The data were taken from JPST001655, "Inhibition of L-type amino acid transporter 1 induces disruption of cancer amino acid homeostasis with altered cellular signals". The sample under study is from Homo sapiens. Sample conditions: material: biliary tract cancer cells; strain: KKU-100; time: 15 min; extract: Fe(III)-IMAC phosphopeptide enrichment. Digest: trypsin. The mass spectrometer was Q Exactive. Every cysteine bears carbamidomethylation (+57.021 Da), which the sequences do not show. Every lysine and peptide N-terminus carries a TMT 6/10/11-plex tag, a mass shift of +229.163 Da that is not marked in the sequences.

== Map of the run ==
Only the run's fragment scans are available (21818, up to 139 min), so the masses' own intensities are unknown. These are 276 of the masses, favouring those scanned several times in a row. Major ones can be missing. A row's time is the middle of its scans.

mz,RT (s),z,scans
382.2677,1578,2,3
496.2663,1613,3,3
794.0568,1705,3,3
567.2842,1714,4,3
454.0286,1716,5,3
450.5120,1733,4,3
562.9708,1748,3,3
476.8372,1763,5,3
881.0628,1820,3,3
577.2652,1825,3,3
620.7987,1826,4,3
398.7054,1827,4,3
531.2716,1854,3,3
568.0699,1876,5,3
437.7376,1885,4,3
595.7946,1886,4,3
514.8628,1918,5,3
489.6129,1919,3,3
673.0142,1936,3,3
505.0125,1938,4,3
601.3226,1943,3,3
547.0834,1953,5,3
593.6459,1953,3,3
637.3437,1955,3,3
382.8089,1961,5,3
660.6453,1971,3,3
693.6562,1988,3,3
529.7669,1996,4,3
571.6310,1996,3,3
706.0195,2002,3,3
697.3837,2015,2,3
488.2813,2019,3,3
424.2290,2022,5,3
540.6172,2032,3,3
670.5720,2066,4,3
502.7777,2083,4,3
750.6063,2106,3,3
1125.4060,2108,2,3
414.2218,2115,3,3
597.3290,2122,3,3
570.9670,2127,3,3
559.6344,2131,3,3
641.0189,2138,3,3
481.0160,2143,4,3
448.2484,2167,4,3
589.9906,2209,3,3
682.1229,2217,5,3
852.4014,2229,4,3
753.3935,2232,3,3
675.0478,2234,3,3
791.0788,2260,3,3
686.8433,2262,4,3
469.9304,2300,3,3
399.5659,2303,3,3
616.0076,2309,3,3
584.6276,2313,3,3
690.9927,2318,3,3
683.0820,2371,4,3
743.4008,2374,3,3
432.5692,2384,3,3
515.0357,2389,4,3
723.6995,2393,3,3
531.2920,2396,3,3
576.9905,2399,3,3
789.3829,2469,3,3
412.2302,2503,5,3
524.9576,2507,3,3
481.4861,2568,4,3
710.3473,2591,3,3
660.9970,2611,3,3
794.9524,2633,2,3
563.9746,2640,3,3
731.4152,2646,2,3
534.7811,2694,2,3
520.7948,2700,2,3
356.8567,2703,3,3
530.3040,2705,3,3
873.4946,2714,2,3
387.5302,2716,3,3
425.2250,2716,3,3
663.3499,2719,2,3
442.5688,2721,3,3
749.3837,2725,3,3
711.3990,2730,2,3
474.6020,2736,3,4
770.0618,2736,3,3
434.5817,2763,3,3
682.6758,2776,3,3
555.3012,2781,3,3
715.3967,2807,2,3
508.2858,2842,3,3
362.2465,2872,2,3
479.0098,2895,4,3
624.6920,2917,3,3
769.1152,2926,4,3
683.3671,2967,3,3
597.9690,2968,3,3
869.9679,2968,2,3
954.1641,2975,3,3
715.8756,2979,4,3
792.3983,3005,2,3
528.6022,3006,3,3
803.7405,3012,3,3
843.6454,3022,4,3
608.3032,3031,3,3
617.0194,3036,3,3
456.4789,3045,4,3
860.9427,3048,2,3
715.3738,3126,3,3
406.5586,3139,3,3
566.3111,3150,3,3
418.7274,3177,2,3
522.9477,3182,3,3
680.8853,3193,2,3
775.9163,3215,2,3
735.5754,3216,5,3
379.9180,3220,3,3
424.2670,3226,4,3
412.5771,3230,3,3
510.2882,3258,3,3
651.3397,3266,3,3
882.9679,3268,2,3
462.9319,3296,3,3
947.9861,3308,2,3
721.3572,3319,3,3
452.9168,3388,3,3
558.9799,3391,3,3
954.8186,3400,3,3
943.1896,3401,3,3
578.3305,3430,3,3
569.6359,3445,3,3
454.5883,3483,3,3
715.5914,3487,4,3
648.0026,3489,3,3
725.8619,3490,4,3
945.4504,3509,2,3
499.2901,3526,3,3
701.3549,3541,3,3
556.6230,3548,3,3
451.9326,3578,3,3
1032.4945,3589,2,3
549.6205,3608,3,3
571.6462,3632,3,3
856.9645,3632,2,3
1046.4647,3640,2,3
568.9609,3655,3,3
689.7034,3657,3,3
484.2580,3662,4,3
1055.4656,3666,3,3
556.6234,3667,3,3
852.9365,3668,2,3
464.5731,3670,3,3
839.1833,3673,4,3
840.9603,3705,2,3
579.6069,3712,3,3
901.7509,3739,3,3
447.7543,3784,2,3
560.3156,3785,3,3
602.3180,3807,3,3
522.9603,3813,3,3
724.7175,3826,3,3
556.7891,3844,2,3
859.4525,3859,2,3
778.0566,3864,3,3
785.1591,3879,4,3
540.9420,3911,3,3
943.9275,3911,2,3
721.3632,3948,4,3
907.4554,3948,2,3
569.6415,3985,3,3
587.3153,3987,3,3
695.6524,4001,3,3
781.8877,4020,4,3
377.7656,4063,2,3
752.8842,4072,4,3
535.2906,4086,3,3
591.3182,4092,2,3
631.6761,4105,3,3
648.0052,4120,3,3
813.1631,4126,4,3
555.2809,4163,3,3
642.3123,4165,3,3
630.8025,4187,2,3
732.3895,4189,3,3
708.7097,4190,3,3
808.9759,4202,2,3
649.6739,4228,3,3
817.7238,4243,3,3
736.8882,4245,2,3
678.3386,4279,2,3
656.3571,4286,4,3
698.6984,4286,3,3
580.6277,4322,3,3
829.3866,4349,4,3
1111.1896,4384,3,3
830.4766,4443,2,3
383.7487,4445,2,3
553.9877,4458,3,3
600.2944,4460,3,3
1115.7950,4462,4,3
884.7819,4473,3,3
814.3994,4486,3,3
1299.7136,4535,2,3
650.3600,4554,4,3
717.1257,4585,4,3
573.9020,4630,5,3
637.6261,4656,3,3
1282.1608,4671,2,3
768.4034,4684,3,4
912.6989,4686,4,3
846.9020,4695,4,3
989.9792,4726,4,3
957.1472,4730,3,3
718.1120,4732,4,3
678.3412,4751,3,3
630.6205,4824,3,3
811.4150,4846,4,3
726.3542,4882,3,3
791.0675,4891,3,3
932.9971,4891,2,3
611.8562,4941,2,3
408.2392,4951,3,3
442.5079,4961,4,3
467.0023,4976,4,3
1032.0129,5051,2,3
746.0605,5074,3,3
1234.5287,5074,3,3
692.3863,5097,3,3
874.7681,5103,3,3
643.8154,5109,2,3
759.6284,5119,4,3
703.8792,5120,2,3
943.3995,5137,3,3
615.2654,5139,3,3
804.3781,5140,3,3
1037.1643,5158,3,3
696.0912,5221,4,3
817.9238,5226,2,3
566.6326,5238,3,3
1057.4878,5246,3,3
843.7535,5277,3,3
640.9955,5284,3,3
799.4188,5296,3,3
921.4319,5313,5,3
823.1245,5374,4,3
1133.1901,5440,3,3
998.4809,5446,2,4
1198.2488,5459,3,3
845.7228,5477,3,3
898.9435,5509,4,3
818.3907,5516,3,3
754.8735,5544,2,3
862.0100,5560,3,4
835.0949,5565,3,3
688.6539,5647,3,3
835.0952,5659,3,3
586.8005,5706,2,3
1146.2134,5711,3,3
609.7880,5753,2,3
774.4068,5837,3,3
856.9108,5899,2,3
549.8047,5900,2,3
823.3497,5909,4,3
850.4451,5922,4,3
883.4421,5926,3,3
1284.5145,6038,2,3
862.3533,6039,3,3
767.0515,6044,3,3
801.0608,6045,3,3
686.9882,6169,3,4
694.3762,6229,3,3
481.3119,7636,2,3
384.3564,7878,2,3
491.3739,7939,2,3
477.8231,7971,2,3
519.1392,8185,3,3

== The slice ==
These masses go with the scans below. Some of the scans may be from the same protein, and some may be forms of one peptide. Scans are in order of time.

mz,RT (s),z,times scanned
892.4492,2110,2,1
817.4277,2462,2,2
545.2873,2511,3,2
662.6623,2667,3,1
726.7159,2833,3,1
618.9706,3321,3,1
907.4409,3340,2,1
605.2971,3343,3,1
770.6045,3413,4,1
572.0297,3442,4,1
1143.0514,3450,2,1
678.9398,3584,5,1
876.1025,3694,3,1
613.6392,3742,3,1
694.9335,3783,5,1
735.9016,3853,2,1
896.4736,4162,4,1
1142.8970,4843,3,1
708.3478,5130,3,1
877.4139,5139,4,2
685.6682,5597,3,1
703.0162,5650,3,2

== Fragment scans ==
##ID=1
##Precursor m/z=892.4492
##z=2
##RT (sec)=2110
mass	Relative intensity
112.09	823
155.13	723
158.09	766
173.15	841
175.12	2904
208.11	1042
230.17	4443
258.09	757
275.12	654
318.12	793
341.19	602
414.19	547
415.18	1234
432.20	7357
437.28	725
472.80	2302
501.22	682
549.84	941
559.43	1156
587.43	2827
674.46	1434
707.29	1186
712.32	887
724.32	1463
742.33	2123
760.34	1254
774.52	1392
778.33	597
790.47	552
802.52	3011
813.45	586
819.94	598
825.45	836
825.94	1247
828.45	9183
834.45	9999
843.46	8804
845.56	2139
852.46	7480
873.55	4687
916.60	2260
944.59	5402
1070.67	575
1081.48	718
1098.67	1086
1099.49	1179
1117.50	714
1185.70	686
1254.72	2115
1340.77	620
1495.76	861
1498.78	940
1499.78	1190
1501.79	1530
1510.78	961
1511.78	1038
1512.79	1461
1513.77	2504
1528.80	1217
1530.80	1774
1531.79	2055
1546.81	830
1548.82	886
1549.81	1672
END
Ion assignments: 175.12 is y1 +R, 432.20 is y3 +PC, 587.43 is b1 +K, 674.46 is b2 +S, 802.52 is b3 +Q, 873.55 is b4 +A, 944.59 is b5 +A, 1098.67 is b7 +PG, 549.84 is b7^2, 1185.70 is b8 +S, 158.09 is y1-NH3, 318.12 is y2-NH3, 414.19 is y3-H2O, 415.18 is y3-NH3, 501.22 is y4-H3PO4, 742.33 is y7-H3PO4, 1099.49 is y11-H3PO4, 1254.72 is b9-H3PO4, 559.43 is a1, 774.52 is a3, 845.56 is a4, 916.60 is a5, 1070.67 is a7, 843.46 is precursor-H3PO4^2, 258.09 is PC internal, 112.09 is imm. R-NH3, 230.17 is whole tag
Ranking:
* KSQAAPGSS[Phospho]PCR (prob. 99%)
Protein: Actin filament-associated protein 1 (AFAP1, Q8N556)

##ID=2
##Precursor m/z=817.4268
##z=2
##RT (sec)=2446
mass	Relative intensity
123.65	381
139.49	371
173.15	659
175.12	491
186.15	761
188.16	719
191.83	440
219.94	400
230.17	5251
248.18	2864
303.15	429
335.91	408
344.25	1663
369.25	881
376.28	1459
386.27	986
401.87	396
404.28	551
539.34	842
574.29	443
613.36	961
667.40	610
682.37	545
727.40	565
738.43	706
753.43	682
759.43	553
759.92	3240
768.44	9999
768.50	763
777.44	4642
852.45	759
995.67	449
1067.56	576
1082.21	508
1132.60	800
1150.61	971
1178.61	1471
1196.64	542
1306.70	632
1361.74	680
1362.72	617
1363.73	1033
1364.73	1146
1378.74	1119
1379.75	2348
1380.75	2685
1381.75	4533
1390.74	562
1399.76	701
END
Ion assignments: 376.28 is y1 +K, 539.34 is y2 +Y, 667.40 is y3 +Q, 738.43 is y4 +A, 1067.56 is y8, 386.27 is b1 +R, 1150.61 is y9-H3PO4, 613.36 is b4-H3PO4, 727.40 is b5-H3PO4, 768.44 is precursor-H3PO4^2, 230.17 is whole tag
Ranking:
* RT[Phospho]GSNAAQYK (prob. 55%)
* RTGS[Phospho]NAAQYK (prob. 45%)
Protein: Actin filament-associated protein 1 (AFAP1, Q8N556)

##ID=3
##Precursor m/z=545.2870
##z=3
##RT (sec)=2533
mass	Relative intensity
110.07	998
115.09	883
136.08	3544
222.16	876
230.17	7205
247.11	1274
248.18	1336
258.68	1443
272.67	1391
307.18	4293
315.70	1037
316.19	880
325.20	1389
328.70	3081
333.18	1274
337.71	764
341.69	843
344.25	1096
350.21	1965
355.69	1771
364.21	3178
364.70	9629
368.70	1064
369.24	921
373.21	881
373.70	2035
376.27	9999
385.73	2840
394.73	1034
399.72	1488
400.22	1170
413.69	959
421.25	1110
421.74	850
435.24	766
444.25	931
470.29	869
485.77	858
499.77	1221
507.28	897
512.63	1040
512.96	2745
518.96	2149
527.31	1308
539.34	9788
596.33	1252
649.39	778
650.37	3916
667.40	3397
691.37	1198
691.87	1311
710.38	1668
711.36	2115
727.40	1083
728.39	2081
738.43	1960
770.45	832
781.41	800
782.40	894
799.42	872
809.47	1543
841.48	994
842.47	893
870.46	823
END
Ion assignments: 376.27 is y1 +K, 539.34 is y2 +Y, 667.40 is y3 +Q, 738.43 is y4 +A, 809.47 is y5 +A, 272.67 is b3^2 +RTG, 649.39 is y3-H2O, 650.37 is y3-NH3, 470.29 is b2-NH3, 527.31 is b3-NH3, 307.18 is b4-H3PO4^2, 727.40 is b5-H3PO4, 364.21 is b5-H3PO4^2, 399.72 is b6-H3PO4^2, 435.24 is b7-H3PO4^2, 512.63 is precursor-H3PO4^3, 136.08 is imm. Y, 230.17 is whole tag
Ranking:
* RTGS[Phospho]NAAQYK (prob. 99%)
Protein: Actin filament-associated protein 1 (AFAP1, Q8N556)

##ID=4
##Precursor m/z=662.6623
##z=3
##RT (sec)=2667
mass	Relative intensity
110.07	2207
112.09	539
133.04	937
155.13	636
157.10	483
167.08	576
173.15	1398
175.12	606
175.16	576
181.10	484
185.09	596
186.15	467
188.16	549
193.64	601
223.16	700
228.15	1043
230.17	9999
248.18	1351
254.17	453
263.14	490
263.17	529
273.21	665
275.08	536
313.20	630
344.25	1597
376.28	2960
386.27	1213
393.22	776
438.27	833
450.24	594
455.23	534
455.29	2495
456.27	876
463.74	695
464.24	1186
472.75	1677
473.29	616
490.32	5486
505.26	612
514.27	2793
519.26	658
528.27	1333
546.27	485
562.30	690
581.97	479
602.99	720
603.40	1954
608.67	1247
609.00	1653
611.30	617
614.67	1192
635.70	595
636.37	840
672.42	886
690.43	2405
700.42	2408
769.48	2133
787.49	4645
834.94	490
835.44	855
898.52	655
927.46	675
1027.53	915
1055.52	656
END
Ion assignments: 376.28 is y1 +K, 490.32 is y2 +N, 603.40 is y3 +I, 690.43 is y4 +S, 787.49 is y5 +P, 386.27 is b1 +R, 193.64 is b1^2, 473.29 is y2-NH3, 672.42 is y4-H2O, 769.48 is y5-H2O, 898.52 is y6-NH3, 455.29 is b2-H3PO4, 228.15 is b2-H3PO4^2, 112.09 is imm. R-NH3, 133.04 is imm. C(cam), 230.17 is whole tag
Ranking:
* RS[Phospho]PM[Oxidation]CNQPSINK (prob. 99%)
Protein: 3',5'-cyclic-AMP phosphodiesterase 4D (PDE4D, Q08499)

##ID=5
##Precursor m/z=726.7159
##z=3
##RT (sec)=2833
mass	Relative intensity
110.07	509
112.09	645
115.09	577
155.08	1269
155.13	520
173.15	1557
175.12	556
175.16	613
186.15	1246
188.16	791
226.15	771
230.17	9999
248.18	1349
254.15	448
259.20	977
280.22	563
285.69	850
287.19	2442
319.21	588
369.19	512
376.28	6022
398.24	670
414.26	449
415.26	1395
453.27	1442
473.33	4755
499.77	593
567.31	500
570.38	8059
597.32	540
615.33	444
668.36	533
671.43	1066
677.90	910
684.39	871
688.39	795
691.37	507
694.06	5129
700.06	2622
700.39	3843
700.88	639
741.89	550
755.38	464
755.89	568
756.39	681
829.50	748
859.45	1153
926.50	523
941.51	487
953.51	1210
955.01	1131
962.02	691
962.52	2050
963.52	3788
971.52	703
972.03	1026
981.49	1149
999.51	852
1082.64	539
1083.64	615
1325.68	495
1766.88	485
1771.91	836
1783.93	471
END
Ion assignments: 376.28 is y1 +K, 473.33 is y2 +P, 570.38 is y3 +P, 285.69 is y3^2, 671.43 is y4 +T, 829.50 is y6 +SA, 1082.64 is y9 +PGV, 287.19 is b1 +G, 615.33 is b5, 453.27 is b3-H2O, 597.32 is b5-H2O, 668.36 is b6-H2O, 755.38 is b7-H3PO4, 499.77 is b9-H3PO4^2, 755.89 is b15-H3PO4^2, 259.20 is a1, 694.06 is precursor-H3PO4^3, 254.15 is PGV internal, 112.09 is imm. R-NH3, 230.17 is whole tag, 756.39 is b15-H3PO4^2+i, 1083.64 is y9+i
Ranking:
* GPSGSAS[Phospho]SRPGVSATPPK (prob. 50%)
* GPSGSASS[Phospho]RPGVSATPPK (prob. 20%)
* GPS[Phospho]GSASSRPGVSATPPK (prob. 15%)
* GPSGS[Phospho]ASSRPGVSATPPK (prob. 5%)
Protein: Microtubule-associated protein 1S (MAP1S, Q66K74)

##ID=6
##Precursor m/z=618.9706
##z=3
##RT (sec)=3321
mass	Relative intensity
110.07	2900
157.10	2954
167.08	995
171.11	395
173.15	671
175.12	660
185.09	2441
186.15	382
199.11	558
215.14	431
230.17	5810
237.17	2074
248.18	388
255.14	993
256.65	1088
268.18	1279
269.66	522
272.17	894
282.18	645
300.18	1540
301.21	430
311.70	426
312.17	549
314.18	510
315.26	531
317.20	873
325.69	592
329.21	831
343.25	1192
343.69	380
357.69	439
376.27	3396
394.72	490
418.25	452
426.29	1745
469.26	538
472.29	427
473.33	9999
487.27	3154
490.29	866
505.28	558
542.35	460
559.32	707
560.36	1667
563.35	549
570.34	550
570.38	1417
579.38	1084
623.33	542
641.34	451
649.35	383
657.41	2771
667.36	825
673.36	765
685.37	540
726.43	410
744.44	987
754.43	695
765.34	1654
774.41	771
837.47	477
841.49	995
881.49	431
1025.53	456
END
Ion assignments: 175.12 is y1 +R, 272.17 is y2 +P, 472.29 is y4 +SI, 559.32 is y5 +S, 673.36 is y6 +N, 774.41 is y7 +T, 343.25 is b1 +L, 490.29 is b2 +M[Oxidation], 314.18 is b3^2 +H, 357.69 is b4^2 +S, 255.14 is y2-NH3, 426.29 is b2-CH4SO, 563.35 is b3-CH4SO, 315.26 is a1, 110.07 is imm. H, 230.17 is whole tag
Ranking:
* LM[Oxidation]HSSS[Phospho]LTNSSIPR (prob. 50%)
* LM[Oxidation]HSS[Phospho]SLTNSSIPR (prob. 40%)
* LM[Oxidation]HS[Phospho]SSLTNSSIPR (prob. 5%)
Protein: 3',5'-cyclic-AMP phosphodiesterase 4D (PDE4D, Q08499)

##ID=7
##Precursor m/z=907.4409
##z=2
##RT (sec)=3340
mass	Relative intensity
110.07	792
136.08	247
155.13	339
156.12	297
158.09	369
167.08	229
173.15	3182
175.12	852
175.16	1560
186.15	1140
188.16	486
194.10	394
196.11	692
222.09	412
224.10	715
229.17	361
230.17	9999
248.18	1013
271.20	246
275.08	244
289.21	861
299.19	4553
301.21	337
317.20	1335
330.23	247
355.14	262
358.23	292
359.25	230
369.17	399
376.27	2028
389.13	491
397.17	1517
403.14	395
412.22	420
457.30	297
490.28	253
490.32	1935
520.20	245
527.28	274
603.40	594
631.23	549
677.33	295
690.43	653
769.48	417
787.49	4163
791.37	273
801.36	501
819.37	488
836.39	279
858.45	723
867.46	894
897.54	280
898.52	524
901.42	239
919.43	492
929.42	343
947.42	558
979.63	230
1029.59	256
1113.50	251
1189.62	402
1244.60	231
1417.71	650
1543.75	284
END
Compared with scan 4, this peptide measures about 172.10 Da lighter. Shared peaks include scan 4's y1, y2, y3, y4 and y5.
Ion assignments: 376.27 is y1 +K, 490.32 is y2 +N, 603.40 is y3 +I, 690.43 is y4 +S, 787.49 is y5 +P, 1029.59 is y7 +NQ, 1189.62 is y8 +C, 1417.71 is y10 +PM, 397.17 is b1 +S[Phospho], 359.25 is y1-NH3, 769.48 is y5-H2O, 897.54 is y6-H2O, 898.52 is y6-NH3, 527.28 is b3-H3PO4, 801.36 is b5-H3PO4, 929.42 is b6-H3PO4, 1113.50 is b8-H3PO4, 369.17 is a1, 858.45 is precursor-H3PO4^2, 389.13 is PMC internal, 403.14 is CNQ internal, 412.22 is PSIN internal, 631.23 is PMCNQ internal, 230.17 is whole tag
Ranking:
* S[Phospho]PMCNQPSINK (prob. 99%)
Protein: 3',5'-cyclic-AMP phosphodiesterase 4D (PDE4D, Q08499)

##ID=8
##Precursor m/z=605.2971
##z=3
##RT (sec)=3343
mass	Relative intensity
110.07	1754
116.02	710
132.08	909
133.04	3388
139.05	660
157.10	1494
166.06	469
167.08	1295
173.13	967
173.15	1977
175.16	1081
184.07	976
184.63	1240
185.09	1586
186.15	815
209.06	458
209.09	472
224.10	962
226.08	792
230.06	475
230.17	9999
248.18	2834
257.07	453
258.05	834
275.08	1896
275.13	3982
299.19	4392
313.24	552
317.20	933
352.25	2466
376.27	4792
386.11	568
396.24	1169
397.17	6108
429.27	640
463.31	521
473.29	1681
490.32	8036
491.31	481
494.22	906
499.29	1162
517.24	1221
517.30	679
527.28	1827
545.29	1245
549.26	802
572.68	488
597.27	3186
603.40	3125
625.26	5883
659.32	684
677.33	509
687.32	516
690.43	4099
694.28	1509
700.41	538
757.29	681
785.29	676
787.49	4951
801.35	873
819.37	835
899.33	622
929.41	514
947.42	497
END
The same neutral mass as scan 7, at another charge and at about the same time. The peaks in common include scan 7's b1, y1, y2, y3, y4 and y5.
Ion assignments: 376.27 is y1 +K, 490.32 is y2 +N, 603.40 is y3 +I, 690.43 is y4 +S, 787.49 is y5 +P, 397.17 is b1 +S[Phospho], 494.22 is b2 +P, 625.26 is b3 +M, 785.29 is b4 +C, 899.33 is b5 +N, 473.29 is y2-NH3, 396.24 is b2-H3PO4, 527.28 is b3-H3PO4, 687.32 is b4-H3PO4, 801.35 is b5-H3PO4, 929.41 is b6-H3PO4, 597.27 is a3, 757.29 is a4, 157.10 is PS-CO internal, 167.08 is PS-H2O internal, 185.09 is PS internal, 275.08 is CN internal, 133.04 is imm. C(cam), 230.17 is whole tag
Ranking:
* S[Phospho]PMCNQPSINK (prob. 99%)
Protein: 3',5'-cyclic-AMP phosphodiesterase 4D (PDE4D, Q08499)

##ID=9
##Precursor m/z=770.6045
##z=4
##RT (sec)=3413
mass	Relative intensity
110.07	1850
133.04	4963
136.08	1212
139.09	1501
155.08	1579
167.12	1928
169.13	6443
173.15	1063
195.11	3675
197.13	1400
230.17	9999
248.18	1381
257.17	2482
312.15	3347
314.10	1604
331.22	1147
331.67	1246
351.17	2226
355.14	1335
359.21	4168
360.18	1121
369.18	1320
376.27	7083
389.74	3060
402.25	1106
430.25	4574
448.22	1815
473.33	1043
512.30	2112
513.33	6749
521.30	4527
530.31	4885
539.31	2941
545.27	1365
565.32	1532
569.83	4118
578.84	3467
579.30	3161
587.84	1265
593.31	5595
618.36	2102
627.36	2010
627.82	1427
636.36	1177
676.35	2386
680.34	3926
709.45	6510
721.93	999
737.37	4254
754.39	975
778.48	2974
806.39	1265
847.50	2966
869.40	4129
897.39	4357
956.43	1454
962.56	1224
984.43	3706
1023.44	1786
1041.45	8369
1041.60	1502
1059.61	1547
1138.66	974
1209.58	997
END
Ion assignments: 376.27 is y1 +K, 513.33 is y2 +H, 257.17 is y2^2, 709.45 is y4 +PV, 579.30 is y8^2, 627.82 is y9^2 +P, 676.35 is y10^2 +P, 359.21 is b1 +E, 430.25 is b2 +A, 593.31 is b3 +Y, 680.34 is b4 +S, 737.37 is b5 +G, 897.39 is b6 +C, 984.43 is b7 +S, 1041.45 is b8 +G, 778.48 is y5-H3PO4, 389.74 is y5-H3PO4^2, 962.56 is y7-H3PO4, 1059.61 is y8-H3PO4, 530.31 is y8-H3PO4^2, 578.84 is y9-H3PO4^2, 627.36 is y10-H3PO4^2, 1023.44 is b8-H2O, 331.22 is a1, 402.25 is a2, 565.32 is a3, 869.40 is a6, 956.43 is a7, 155.08 is GP internal, 167.12 is PP-CO internal, 169.13 is PV-CO internal, 195.11 is PP internal, 197.13 is PV internal, 312.15 is PVD internal, 355.14 is CPP internal, 369.18 is GPVD internal, 110.07 is imm. H, 133.04 is imm. C(cam), 136.08 is imm. Y, 230.17 is whole tag
Ranking:
* EAYSGCSGPVDSECPPPPSS[Phospho]PVHK (prob. 99%)
Protein: Actin filament-associated protein 1 (AFAP1, Q8N556)

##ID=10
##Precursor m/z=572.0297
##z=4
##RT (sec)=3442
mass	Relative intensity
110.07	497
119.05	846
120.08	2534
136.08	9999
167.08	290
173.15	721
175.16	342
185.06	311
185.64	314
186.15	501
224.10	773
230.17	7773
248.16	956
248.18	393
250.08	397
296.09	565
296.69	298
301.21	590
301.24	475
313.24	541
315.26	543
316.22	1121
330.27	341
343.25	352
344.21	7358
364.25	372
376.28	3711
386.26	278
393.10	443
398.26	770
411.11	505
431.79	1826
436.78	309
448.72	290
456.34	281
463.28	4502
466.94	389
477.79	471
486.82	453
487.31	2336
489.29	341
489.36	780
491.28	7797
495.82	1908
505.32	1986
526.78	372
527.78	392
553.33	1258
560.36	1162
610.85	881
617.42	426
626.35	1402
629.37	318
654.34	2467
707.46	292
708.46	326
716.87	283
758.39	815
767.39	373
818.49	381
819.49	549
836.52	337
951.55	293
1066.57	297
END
Ion assignments: 376.28 is y1 +K, 505.32 is y2 +E, 431.79 is y3^2 +K, 495.82 is y4^2 +Q, 553.33 is y5^2 +D, 610.85 is y6^2 +D, 344.21 is b1 +N, 491.28 is b2 +F, 654.34 is b3 +Y, 487.31 is y2-H2O, 486.82 is y4-H2O^2, 767.39 is y9-H3PO4^2, 316.22 is a1, 463.28 is a2, 626.35 is a3, 120.08 is imm. F, 136.08 is imm. Y, 230.17 is whole tag
Ranking:
* NFYES[Phospho]DDDQKEK (prob. 99%)
Protein: AP-3 complex subunit beta-1 (AP3B1, O00203)

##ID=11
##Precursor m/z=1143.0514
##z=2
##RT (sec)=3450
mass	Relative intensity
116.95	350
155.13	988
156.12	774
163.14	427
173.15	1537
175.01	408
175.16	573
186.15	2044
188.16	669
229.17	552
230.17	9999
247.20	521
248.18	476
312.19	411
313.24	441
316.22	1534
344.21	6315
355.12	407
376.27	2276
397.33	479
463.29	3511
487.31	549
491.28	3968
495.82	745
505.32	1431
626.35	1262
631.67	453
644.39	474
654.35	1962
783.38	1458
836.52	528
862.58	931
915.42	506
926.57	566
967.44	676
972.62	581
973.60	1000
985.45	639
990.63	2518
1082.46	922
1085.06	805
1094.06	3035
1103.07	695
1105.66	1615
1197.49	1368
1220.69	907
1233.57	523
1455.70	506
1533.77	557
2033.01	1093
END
The same neutral mass as scan 10, at another charge and at about the same time. Recurring here: that scan's b1, b2, b3, y1 and y2.
Ion assignments: 376.27 is y1 +K, 505.32 is y2 +E, 862.58 is y3 +K, 990.63 is y4 +Q, 1105.66 is y5 +D, 1220.69 is y6 +D, 344.21 is b1 +N, 491.28 is b2 +F, 654.35 is b3 +Y, 783.38 is b4 +E, 487.31 is y2-H2O, 972.62 is y4-H2O, 973.60 is y4-NH3, 1533.77 is y9-H3PO4, 967.44 is b6-H3PO4, 1082.46 is b7-H3PO4, 1197.49 is b8-H3PO4, 316.22 is a1, 463.29 is a2, 626.35 is a3, 1094.06 is precursor-H3PO4^2, 230.17 is whole tag
Ranking:
* NFYES[Phospho]DDDQKEK (prob. 99%)
Protein: AP-3 complex subunit beta-1 (AP3B1, O00203)

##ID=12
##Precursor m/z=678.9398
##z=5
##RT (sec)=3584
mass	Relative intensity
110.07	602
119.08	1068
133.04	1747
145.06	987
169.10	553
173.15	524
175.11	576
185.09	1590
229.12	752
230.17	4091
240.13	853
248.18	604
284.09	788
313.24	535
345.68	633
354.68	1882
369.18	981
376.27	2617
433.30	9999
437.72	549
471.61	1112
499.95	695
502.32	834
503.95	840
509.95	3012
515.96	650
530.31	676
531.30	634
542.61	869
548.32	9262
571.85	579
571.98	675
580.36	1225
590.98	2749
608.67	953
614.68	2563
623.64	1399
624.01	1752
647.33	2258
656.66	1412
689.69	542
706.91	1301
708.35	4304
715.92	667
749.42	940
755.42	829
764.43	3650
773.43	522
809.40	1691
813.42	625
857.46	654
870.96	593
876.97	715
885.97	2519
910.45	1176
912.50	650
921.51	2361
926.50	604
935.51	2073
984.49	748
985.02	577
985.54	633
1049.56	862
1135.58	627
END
Ion assignments: 376.27 is y1 +K, 433.30 is y2 +G, 548.32 is y3 +N[Deamidated], 708.35 is y4 +C, 354.68 is y4^2, 809.40 is y5 +T, 910.45 is y6 +T, 502.32 is b5^2, 580.36 is b6^2 +R, 813.42 is b10^2, 542.61 is b10^3, 623.64 is b13^3 +GEG, 984.49 is b14^2 +V, 656.66 is b14^3, 689.69 is b15^3 +V, 530.31 is y3-H2O, 531.30 is y3-NH3, 571.85 is b6-NH3^2, 706.91 is b9-H3PO4^2, 764.43 is b10-H3PO4^2, 857.46 is b12-H3PO4^2, 885.97 is b13-H3PO4^2, 935.51 is b14-H3PO4^2, 1049.56 is b16-H3PO4^2, 229.12 is VE internal, 133.04 is imm. C(cam), 230.17 is whole tag
Ranking:
* KLSSERPS[Phospho]SDGEGVVENGITTCN[Deamidated]GK at M+1 (prob. 90%)
Protein: Actin filament-associated protein 1 (AFAP1, Q8N556)

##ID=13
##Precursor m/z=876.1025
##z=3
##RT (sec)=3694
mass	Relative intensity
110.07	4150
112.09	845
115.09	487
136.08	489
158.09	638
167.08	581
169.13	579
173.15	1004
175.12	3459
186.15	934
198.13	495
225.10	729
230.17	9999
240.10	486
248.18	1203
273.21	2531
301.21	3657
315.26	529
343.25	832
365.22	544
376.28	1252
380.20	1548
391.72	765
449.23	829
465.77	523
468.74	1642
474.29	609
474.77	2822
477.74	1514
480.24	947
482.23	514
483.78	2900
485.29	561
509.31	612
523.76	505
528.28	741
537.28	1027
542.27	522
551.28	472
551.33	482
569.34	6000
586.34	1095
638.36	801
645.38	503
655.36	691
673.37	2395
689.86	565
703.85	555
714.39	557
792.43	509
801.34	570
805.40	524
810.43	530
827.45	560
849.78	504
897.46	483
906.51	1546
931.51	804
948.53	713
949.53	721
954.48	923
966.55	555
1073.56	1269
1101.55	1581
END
Ion assignments: 175.12 is y1 +R, 569.34 is y5, 523.76 is y9^2, 301.21 is b1 +A, 485.29 is b3 +PS, 586.34 is b4 +T, 673.37 is b5 +S, 810.43 is b6 +H, 897.46 is b7 +S, 449.23 is b7^2, 954.48 is b8 +G, 477.74 is b8^2, 1101.55 is b9 +F, 551.28 is b9^2, 158.09 is y1-NH3, 551.33 is y5-H2O, 638.36 is y6-H3PO4, 948.53 is y9-H3PO4, 474.77 is y9-H3PO4^2, 714.39 is y14-H3PO4^2, 655.36 is b5-H2O, 468.74 is b8-H2O^2, 542.27 is b9-H2O^2, 273.21 is a1, 645.38 is a5, 1073.56 is a9, 225.10 is SH internal, 365.22 is PPVA internal, 480.24 is PPVAN[Deamidated] internal, 110.07 is imm. H, 112.09 is imm. R-NH3, 230.17 is whole tag
Ranking:
* APSTSHSGFPPVAN[Deamidated]GPRS[Phospho]PPSLR (prob. 90%)
Protein: Microtubule-associated protein 1S (MAP1S, Q66K74)

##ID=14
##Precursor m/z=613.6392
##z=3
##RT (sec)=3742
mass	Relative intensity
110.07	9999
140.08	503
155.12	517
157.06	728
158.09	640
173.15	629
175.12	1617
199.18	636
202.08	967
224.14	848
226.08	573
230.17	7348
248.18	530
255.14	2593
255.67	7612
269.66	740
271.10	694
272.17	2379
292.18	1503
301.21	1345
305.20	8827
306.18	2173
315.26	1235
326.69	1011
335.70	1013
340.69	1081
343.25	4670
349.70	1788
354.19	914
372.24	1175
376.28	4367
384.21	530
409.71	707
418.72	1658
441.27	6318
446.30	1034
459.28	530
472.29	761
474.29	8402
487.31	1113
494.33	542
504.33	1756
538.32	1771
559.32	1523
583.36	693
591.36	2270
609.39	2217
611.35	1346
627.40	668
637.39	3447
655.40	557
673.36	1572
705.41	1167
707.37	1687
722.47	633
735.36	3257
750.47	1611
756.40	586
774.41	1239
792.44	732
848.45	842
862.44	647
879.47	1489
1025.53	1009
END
Ion assignments: 175.12 is y1 +R, 272.17 is y2 +P, 472.29 is y4 +SI, 559.32 is y5 +S, 673.36 is y6 +N, 774.41 is y7 +T, 343.25 is b1 +L, 474.29 is b2 +M, 611.35 is b3 +H, 306.18 is b3^2, 158.09 is y1-NH3, 255.14 is y2-NH3, 756.40 is y7-H2O, 340.69 is b4-H3PO4^2, 384.21 is b5-H3PO4^2, 315.26 is a1, 446.30 is a2, 583.36 is a3, 110.07 is imm. H, 230.17 is whole tag
Ranking:
* LMHS[Phospho]SSLTNSSIPR (prob. 50%)
* LMHSS[Phospho]SLTNSSIPR (prob. 45%)
* LMHSSS[Phospho]LTNSSIPR (prob. 5%)
Protein: 3',5'-cyclic-AMP phosphodiesterase 4D (PDE4D, Q08499)

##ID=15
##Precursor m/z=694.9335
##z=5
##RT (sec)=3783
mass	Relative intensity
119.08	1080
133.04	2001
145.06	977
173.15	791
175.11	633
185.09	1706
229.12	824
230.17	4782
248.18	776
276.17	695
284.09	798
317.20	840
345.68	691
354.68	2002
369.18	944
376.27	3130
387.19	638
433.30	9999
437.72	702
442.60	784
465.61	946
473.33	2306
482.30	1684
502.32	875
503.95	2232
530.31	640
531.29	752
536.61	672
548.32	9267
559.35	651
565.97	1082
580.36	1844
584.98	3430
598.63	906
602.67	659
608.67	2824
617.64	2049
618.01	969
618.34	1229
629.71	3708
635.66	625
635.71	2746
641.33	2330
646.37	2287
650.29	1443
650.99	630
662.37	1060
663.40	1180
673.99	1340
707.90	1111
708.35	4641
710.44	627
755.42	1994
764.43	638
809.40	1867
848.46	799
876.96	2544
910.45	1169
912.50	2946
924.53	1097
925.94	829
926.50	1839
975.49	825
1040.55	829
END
Ion assignments: 376.27 is y1 +K, 433.30 is y2 +G, 548.32 is y3 +N[Deamidated], 708.35 is y4 +C, 354.68 is y4^2, 809.40 is y5 +T, 910.45 is y6 +T, 502.32 is b5^2, 580.36 is b6^2 +R, 650.29 is b13^3, 530.31 is y3-H2O, 531.29 is y3-NH3, 663.40 is b8-H3PO4^2, 975.49 is b14-H3PO4^2, 133.04 is imm. C(cam), 230.17 is whole tag
Ranking:
* KLSSERPS[Phospho]S[Phospho]DGEGVVENGITTCN[Deamidated]GK at M+1 (prob. 85%)
* something else (prob. 15%)
Protein: Actin filament-associated protein 1 (AFAP1, Q8N556)

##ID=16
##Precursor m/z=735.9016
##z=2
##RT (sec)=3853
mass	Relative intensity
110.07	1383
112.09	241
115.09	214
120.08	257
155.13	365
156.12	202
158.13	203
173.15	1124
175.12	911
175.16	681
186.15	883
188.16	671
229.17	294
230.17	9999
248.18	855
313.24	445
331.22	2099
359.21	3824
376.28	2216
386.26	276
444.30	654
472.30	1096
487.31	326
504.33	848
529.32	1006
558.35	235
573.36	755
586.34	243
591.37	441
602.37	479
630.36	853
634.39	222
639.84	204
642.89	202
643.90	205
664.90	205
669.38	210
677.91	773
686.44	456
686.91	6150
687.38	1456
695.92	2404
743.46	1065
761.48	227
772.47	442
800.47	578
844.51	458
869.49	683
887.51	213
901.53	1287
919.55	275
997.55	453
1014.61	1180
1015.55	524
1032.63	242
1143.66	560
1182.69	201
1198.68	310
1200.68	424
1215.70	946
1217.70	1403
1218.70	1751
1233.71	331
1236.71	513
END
Ion assignments: 376.28 is y1 +K, 504.33 is y2 +Q, 359.21 is b1 +E, 472.30 is b2 +L, 529.32 is b3 +G, 630.36 is b4 +T, 687.38 is b5 +G, 800.47 is b6 +L, 487.31 is y2-NH3, 573.36 is y3-H3PO4, 686.44 is y4-H3PO4, 743.46 is y5-H3PO4, 844.51 is y6-H3PO4, 901.53 is y7-H3PO4, 1014.61 is y8-H3PO4, 669.38 is b5-H2O, 869.49 is b7-H3PO4, 997.55 is b8-H3PO4, 331.22 is a1, 444.30 is a2, 602.37 is a4, 772.47 is a6, 686.91 is precursor-H3PO4^2, 230.17 is whole tag
Ranking:
* ELGTGLS[Phospho]QK (prob. 99%)
Protein: DNA topoisomerase 2-binding protein 1 (TOPBP1, Q92547)

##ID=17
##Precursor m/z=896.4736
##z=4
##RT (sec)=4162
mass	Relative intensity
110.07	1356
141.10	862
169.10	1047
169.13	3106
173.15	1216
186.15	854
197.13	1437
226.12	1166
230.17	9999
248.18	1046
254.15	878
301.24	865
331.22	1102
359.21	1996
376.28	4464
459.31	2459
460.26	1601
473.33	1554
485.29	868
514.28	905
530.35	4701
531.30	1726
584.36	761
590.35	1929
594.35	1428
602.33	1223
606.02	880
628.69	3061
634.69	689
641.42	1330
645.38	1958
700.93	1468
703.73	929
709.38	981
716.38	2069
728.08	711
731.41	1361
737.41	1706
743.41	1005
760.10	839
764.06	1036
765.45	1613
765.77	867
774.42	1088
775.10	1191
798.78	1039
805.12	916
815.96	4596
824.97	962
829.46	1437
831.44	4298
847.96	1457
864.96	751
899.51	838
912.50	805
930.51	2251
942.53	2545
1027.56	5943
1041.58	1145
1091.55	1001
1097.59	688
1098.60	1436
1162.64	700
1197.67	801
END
Ion assignments: 376.28 is y1 +K, 594.35 is y3 +AM[Oxidation], 709.38 is y4 +D, 1091.55 is y8, 359.21 is b1 +E, 460.26 is b2 +T, 531.30 is b3 +A, 602.33 is b4 +A, 716.38 is b6 +GG, 829.46 is b7 +L, 930.51 is b8 +T, 700.93 is b10^2 +LK, 765.45 is b11^2 +E, 831.44 is b19^3, 459.31 is y2-CH4SO, 530.35 is y3-CH4SO, 645.38 is y4-CH4SO, 774.42 is y5-CH4SO, 1027.56 is y8-CH4SO, 1098.60 is y9-CH4SO, 912.50 is b8-H2O, 899.51 is b13-NH3^2, 942.53 is b14-H3PO4^2, 1197.67 is b19-H3PO4^2, 331.22 is a1, 254.15 is PVG internal, 230.17 is whole tag
Ranking:
* ETAAGGLTLKEERS[Phospho]PQTLAPVGEDAM[Oxidation]K (prob. 95%)
Protein: Symplekin (SYMPK, Q92797)

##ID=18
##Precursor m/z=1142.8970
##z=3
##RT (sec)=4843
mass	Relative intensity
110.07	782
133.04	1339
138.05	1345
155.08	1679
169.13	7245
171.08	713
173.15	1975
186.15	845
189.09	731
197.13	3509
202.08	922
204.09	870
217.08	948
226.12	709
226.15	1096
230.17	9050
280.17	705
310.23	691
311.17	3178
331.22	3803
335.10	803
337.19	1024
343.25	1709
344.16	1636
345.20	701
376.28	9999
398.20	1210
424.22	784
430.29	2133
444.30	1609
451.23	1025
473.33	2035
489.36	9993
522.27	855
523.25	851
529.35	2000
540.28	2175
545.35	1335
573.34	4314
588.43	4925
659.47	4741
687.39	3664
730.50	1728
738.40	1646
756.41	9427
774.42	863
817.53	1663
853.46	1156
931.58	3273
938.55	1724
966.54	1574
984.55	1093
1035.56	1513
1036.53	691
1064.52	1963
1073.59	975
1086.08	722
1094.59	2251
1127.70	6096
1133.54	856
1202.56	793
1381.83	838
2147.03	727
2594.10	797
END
Ion assignments: 376.28 is y1 +K, 489.36 is y2 +L, 588.43 is y3 +V, 659.47 is y4 +A, 730.50 is y5 +A, 817.53 is y6 +S, 931.58 is y7 +N, 1127.70 is y9 +PV, 331.22 is b1 +T, 444.30 is b2 +L, 573.34 is b3 +E, 687.39 is b4 +N, 1064.52 is b7 +S[Phospho]PI, 756.41 is b5-H3PO4, 853.46 is b6-H3PO4, 966.54 is b7-H3PO4, 1133.54 is b8-H2O, 545.35 is a3, 1036.53 is a7, 155.08 is GP internal, 169.13 is PV-CO internal, 171.08 is TS-H2O internal, 189.09 is TS internal, 197.13 is PV internal, 202.08 is NS internal, 217.08 is DT internal, 311.17 is PVN internal, 335.10 is SSC internal, 344.16 is NSAA internal, 398.20 is PVNS internal, 540.28 is PVNSAA internal, 133.04 is imm. C(cam), 230.17 is whole tag
Ranking:
* TLENS[Phospho]PISSCDTSDTEGPVPVNSAAVLK (prob. 95%)
Protein: Actin filament-associated protein 1 (AFAP1, Q8N556)

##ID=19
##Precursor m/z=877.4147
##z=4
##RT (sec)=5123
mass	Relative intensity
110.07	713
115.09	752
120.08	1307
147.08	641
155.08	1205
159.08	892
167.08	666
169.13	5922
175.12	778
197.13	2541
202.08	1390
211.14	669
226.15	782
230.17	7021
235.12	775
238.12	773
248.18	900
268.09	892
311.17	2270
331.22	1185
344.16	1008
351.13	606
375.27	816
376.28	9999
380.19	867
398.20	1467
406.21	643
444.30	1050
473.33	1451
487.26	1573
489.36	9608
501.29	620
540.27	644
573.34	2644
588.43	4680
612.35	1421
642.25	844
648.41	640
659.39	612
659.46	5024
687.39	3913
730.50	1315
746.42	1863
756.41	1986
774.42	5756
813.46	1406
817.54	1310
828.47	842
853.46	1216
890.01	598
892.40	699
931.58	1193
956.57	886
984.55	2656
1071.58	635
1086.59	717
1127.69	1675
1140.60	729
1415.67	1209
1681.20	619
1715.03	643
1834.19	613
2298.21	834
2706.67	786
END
Ion assignments: 376.28 is y1 +K, 489.36 is y2 +L, 588.43 is y3 +V, 659.46 is y4 +A, 730.50 is y5 +A, 817.54 is y6 +S, 931.58 is y7 +N, 1127.69 is y9 +PV, 331.22 is b1 +T, 444.30 is b2 +L, 573.34 is b3 +E, 687.39 is b4 +N, 774.42 is b5 +S, 984.55 is b7 +PI, 1071.58 is b8 +S, 756.41 is b5-H2O, 853.46 is b6-H2O, 1140.60 is b9-H3PO4, 1415.67 is b11-H3PO4, 659.39 is a4, 746.42 is a5, 155.08 is GP internal, 159.08 is SA internal, 169.13 is PV-CO internal, 197.13 is PV internal, 202.08 is NS internal, 211.14 is PI internal, 311.17 is PVN internal, 344.16 is NSAA internal, 398.20 is PVNS internal, 540.27 is PVNSAA internal, 230.17 is whole tag
Ranking:
* TLENSPISS[Phospho]CDTS[Phospho]DTEGPVPVNSAAVLK (prob. 35%)
* TLENSPISS[Phospho]CDTSDT[Phospho]EGPVPVNSAAVLK (prob. 25%)
* TLENSPISS[Phospho]CDT[Phospho]SDTEGPVPVNSAAVLK (prob. 15%)
* something else (prob. 25%)
Protein: Actin filament-associated protein 1 (AFAP1, Q8N556), if the peptide is right

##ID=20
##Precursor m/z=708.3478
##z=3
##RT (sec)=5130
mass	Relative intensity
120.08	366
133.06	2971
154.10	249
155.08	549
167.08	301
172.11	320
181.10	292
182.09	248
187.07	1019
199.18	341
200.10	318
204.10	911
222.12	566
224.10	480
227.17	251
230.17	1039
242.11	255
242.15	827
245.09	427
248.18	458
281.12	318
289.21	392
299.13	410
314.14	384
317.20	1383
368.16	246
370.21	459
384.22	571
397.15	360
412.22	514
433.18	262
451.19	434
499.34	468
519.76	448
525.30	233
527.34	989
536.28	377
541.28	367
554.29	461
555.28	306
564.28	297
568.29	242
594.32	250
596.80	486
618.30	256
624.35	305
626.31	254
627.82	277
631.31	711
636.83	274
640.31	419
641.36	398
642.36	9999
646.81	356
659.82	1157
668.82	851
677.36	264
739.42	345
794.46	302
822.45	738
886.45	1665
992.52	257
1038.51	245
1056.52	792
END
Ion assignments: 133.06 is y1 +N, 204.10 is y2 +A, 317.20 is b1 +S, 527.34 is b3 +PL, 642.36 is b4 +D, 739.42 is b5 +P, 886.45 is b6 +M[Oxidation], 187.07 is y2-NH3, 314.14 is y3-H2O, 624.35 is b4-H2O, 822.45 is b6-CH4SO, 1056.52 is b8-H3PO4, 289.21 is a1, 499.34 is a3, 155.08 is PG internal, 172.11 is QA-CO internal, 199.18 is LI-CO internal, 200.10 is QA internal, 224.10 is PGS-H2O internal, 227.17 is LI internal, 242.11 is PGS internal, 242.15 is LQ internal, 245.09 is PM[Oxidation] internal, 299.13 is PGSG internal, 412.22 is PGSGL internal, 525.30 is PGSGLI internal, 230.17 is whole tag
Ranking:
* SPLDPM[Oxidation]TS[Phospho]PGSGLILQAN (prob. 65%)
* SPLDPM[Oxidation]TSPGS[Phospho]GLILQAN (prob. 10%)
* SPLDPM[Oxidation]T[Phospho]SPGSGLILQAN (prob. 10%)
Protein: 3',5'-cyclic-AMP phosphodiesterase 4D (PDE4D, Q08499)

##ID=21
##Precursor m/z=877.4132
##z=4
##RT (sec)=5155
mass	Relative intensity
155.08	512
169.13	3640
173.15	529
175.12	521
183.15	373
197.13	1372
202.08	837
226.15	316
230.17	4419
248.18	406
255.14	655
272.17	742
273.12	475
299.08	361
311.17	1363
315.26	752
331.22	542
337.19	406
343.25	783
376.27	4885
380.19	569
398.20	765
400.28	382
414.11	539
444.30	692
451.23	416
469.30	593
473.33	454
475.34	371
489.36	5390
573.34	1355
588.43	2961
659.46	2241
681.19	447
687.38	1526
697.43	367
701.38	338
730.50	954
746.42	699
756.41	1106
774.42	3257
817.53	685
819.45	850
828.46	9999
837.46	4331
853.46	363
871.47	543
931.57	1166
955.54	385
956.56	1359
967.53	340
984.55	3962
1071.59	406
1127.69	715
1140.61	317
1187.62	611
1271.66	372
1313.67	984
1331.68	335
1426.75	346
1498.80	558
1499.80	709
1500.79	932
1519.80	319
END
Ion assignments: 376.27 is y1 +K, 489.36 is y2 +L, 588.43 is y3 +V, 659.46 is y4 +A, 730.50 is y5 +A, 817.53 is y6 +S, 931.57 is y7 +N, 1127.69 is y9 +PV, 331.22 is b1 +T, 444.30 is b2 +L, 573.34 is b3 +E, 687.38 is b4 +N, 774.42 is b5 +S, 871.47 is b6 +P, 984.55 is b7 +I, 1071.59 is b8 +S, 756.41 is b5-H2O, 853.46 is b6-H2O, 967.53 is b7-NH3, 1140.61 is b9-H3PO4, 746.42 is a5, 956.56 is a7, 155.08 is GP internal, 169.13 is PV-CO internal, 197.13 is PV internal, 202.08 is NS internal, 273.12 is NSA internal, 311.17 is PVN internal, 398.20 is PVNS internal, 230.17 is whole tag
Ranking:
* TLENSPISS[Phospho]CDTS[Phospho]DTEGPVPVNSAAVLK (prob. 25%)
* TLENSPISS[Phospho]CDT[Phospho]SDTEGPVPVNSAAVLK (prob. 20%)
* TLENSPISS[Phospho]CDTSDT[Phospho]EGPVPVNSAAVLK (prob. 20%)
* TLENSPISSCDT[Phospho]S[Phospho]DTEGPVPVNSAAVLK (prob. 10%)
* something else (prob. 25%)
Protein: Actin filament-associated protein 1 (AFAP1, Q8N556), if the peptide is right

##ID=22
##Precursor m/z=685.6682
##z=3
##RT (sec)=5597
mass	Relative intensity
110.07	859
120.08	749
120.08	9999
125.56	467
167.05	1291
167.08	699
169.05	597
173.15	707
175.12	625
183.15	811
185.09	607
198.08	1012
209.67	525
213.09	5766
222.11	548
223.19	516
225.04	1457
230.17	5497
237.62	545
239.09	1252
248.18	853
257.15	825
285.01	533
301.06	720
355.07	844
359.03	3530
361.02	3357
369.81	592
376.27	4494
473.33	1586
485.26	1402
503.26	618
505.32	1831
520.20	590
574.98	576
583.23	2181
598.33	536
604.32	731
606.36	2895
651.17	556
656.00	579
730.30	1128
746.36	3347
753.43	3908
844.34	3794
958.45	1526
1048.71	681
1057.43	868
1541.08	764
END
Ion assignments: 376.27 is y1 +K, 505.32 is y2 +E, 606.36 is y3 +T, 753.43 is y4 +F, 583.23 is b3 +S[Phospho]AD, 730.30 is b4 +F, 844.34 is b5 +N, 485.26 is b3-H3PO4, 746.36 is b5-H3PO4, 958.45 is b7-H3PO4, 185.09 is PD-CO internal, 213.09 is PD internal, 120.08 is imm. F, 230.17 is whole tag
Ranking:
* S[Phospho]ADFNPDFVFTEK (prob. 99%)
Protein: Probable ATP-dependent RNA helicase DDX27 (DDX27, Q96GQ7)

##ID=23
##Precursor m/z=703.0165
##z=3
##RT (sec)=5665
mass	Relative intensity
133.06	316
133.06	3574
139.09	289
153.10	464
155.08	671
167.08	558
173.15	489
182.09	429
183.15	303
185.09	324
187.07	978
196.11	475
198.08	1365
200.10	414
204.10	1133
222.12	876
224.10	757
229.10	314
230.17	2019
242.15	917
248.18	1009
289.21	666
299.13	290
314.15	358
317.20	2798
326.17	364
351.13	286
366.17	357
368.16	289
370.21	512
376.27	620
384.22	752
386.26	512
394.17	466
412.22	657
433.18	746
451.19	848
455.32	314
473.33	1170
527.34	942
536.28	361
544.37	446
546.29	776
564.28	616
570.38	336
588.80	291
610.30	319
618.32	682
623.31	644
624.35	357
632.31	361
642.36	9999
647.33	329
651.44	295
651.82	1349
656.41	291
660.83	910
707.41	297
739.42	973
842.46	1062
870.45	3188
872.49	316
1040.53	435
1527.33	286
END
Ion assignments: 133.06 is y1 +N, 204.10 is y2 +A, 317.20 is b1 +S, 527.34 is b3 +PL, 642.36 is b4 +D, 739.42 is b5 +P, 870.45 is b6 +M, 187.07 is y2-NH3, 314.15 is y3-H2O, 624.35 is b4-H2O, 1040.53 is b8-H3PO4, 289.21 is a1, 386.26 is a2, 842.46 is a6, 155.08 is PG internal, 200.10 is QA internal, 229.10 is PM internal, 242.15 is LQ internal, 299.13 is PGSG internal, 326.17 is PLD internal, 412.22 is PGSGL internal, 230.17 is whole tag
Ranking:
* SPLDPMTS[Phospho]PGSGLILQAN (prob. 80%)
* SPLDPMT[Phospho]SPGSGLILQAN (prob. 10%)
* SPLDPMTSPGS[Phospho]GLILQAN (prob. 5%)
Protein: 3',5'-cyclic-AMP phosphodiesterase 4D (PDE4D, Q08499)

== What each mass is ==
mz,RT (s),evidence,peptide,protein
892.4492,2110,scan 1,KSQAAPGSS[Phospho]PCR,AFAP1
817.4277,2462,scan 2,RT[Phospho]GSNAAQYK (site uncertain),AFAP1
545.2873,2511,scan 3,RTGS[Phospho]NAAQYK,AFAP1
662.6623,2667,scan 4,RS[Phospho]PM[Oxidation]CNQPSINK,PDE4D
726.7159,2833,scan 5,GPSGSAS[Phospho]SRPGVSATPPK (site uncertain),MAP1S
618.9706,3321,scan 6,LM[Oxidation]HSSS[Phospho]LTNSSIPR (site uncertain),PDE4D
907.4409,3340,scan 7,S[Phospho]PMCNQPSINK,PDE4D
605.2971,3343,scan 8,S[Phospho]PMCNQPSINK,PDE4D
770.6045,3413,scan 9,EAYSGCSGPVDSECPPPPSS[Phospho]PVHK,AFAP1
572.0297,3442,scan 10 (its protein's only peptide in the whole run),NFYES[Phospho]DDDQKEK,AP3B1 (rests on one peptide)
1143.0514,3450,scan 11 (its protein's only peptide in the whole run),NFYES[Phospho]DDDQKEK,AP3B1 (rests on one peptide)
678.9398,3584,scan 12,KLSSERPS[Phospho]SDGEGVVENGITTCN[Deamidated]GK at M+1,AFAP1
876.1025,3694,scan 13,APSTSHSGFPPVAN[Deamidated]GPRS[Phospho]PPSLR,MAP1S
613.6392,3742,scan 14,LMHS[Phospho]SSLTNSSIPR (site uncertain),PDE4D
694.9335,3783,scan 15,KLSSERPS[Phospho]S[Phospho]DGEGVVENGITTCN[Deamidated]GK at M+1,AFAP1
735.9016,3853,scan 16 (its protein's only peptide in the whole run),ELGTGLS[Phospho]QK,TOPBP1 (rests on one peptide)
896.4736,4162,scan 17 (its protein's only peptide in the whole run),ETAAGGLTLKEERS[Phospho]PQTLAPVGEDAM[Oxidation]K,SYMPK (rests on one peptide)
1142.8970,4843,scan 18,TLENS[Phospho]PISSCDTSDTEGPVPVNSAAVLK,AFAP1
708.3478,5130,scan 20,SPLDPM[Oxidation]TS[Phospho]PGSGLILQAN (site uncertain),PDE4D
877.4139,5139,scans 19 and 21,TLENSPISS[Phospho]CDTS[Phospho]DTEGPVPVNSAAVLK (only a guess),"AFAP1, if the peptide is right"
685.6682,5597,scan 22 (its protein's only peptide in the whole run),S[Phospho]ADFNPDFVFTEK,DDX27 (rests on one peptide)
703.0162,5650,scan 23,SPLDPMTS[Phospho]PGSGLILQAN (site uncertain),PDE4D

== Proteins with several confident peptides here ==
- Scans 1, 2, 3, 9, 12, 15 and 18: 5 peptides of Actin filament-associated protein 1 (AFAP1, Q8N556). These scans cover residues 246-269, 275-299, 545-554 and 675-714 of its 730 residues. Scans 19 and 21 may belong here too.
- Scans 4, 6, 7, 8, 14, 20 and 23: 4 peptides of 3',5'-cyclic-AMP phosphodiesterase 4D (PDE4D, Q08499). These scans cover residues 164-181, 254-265 and 370-383 of its 809 residues.
- Scans 5 and 13: 2 peptides of Microtubule-associated protein 1S (MAP1S, Q66K74). These scans cover residues 565-587 and 927-944 of its 1059 residues.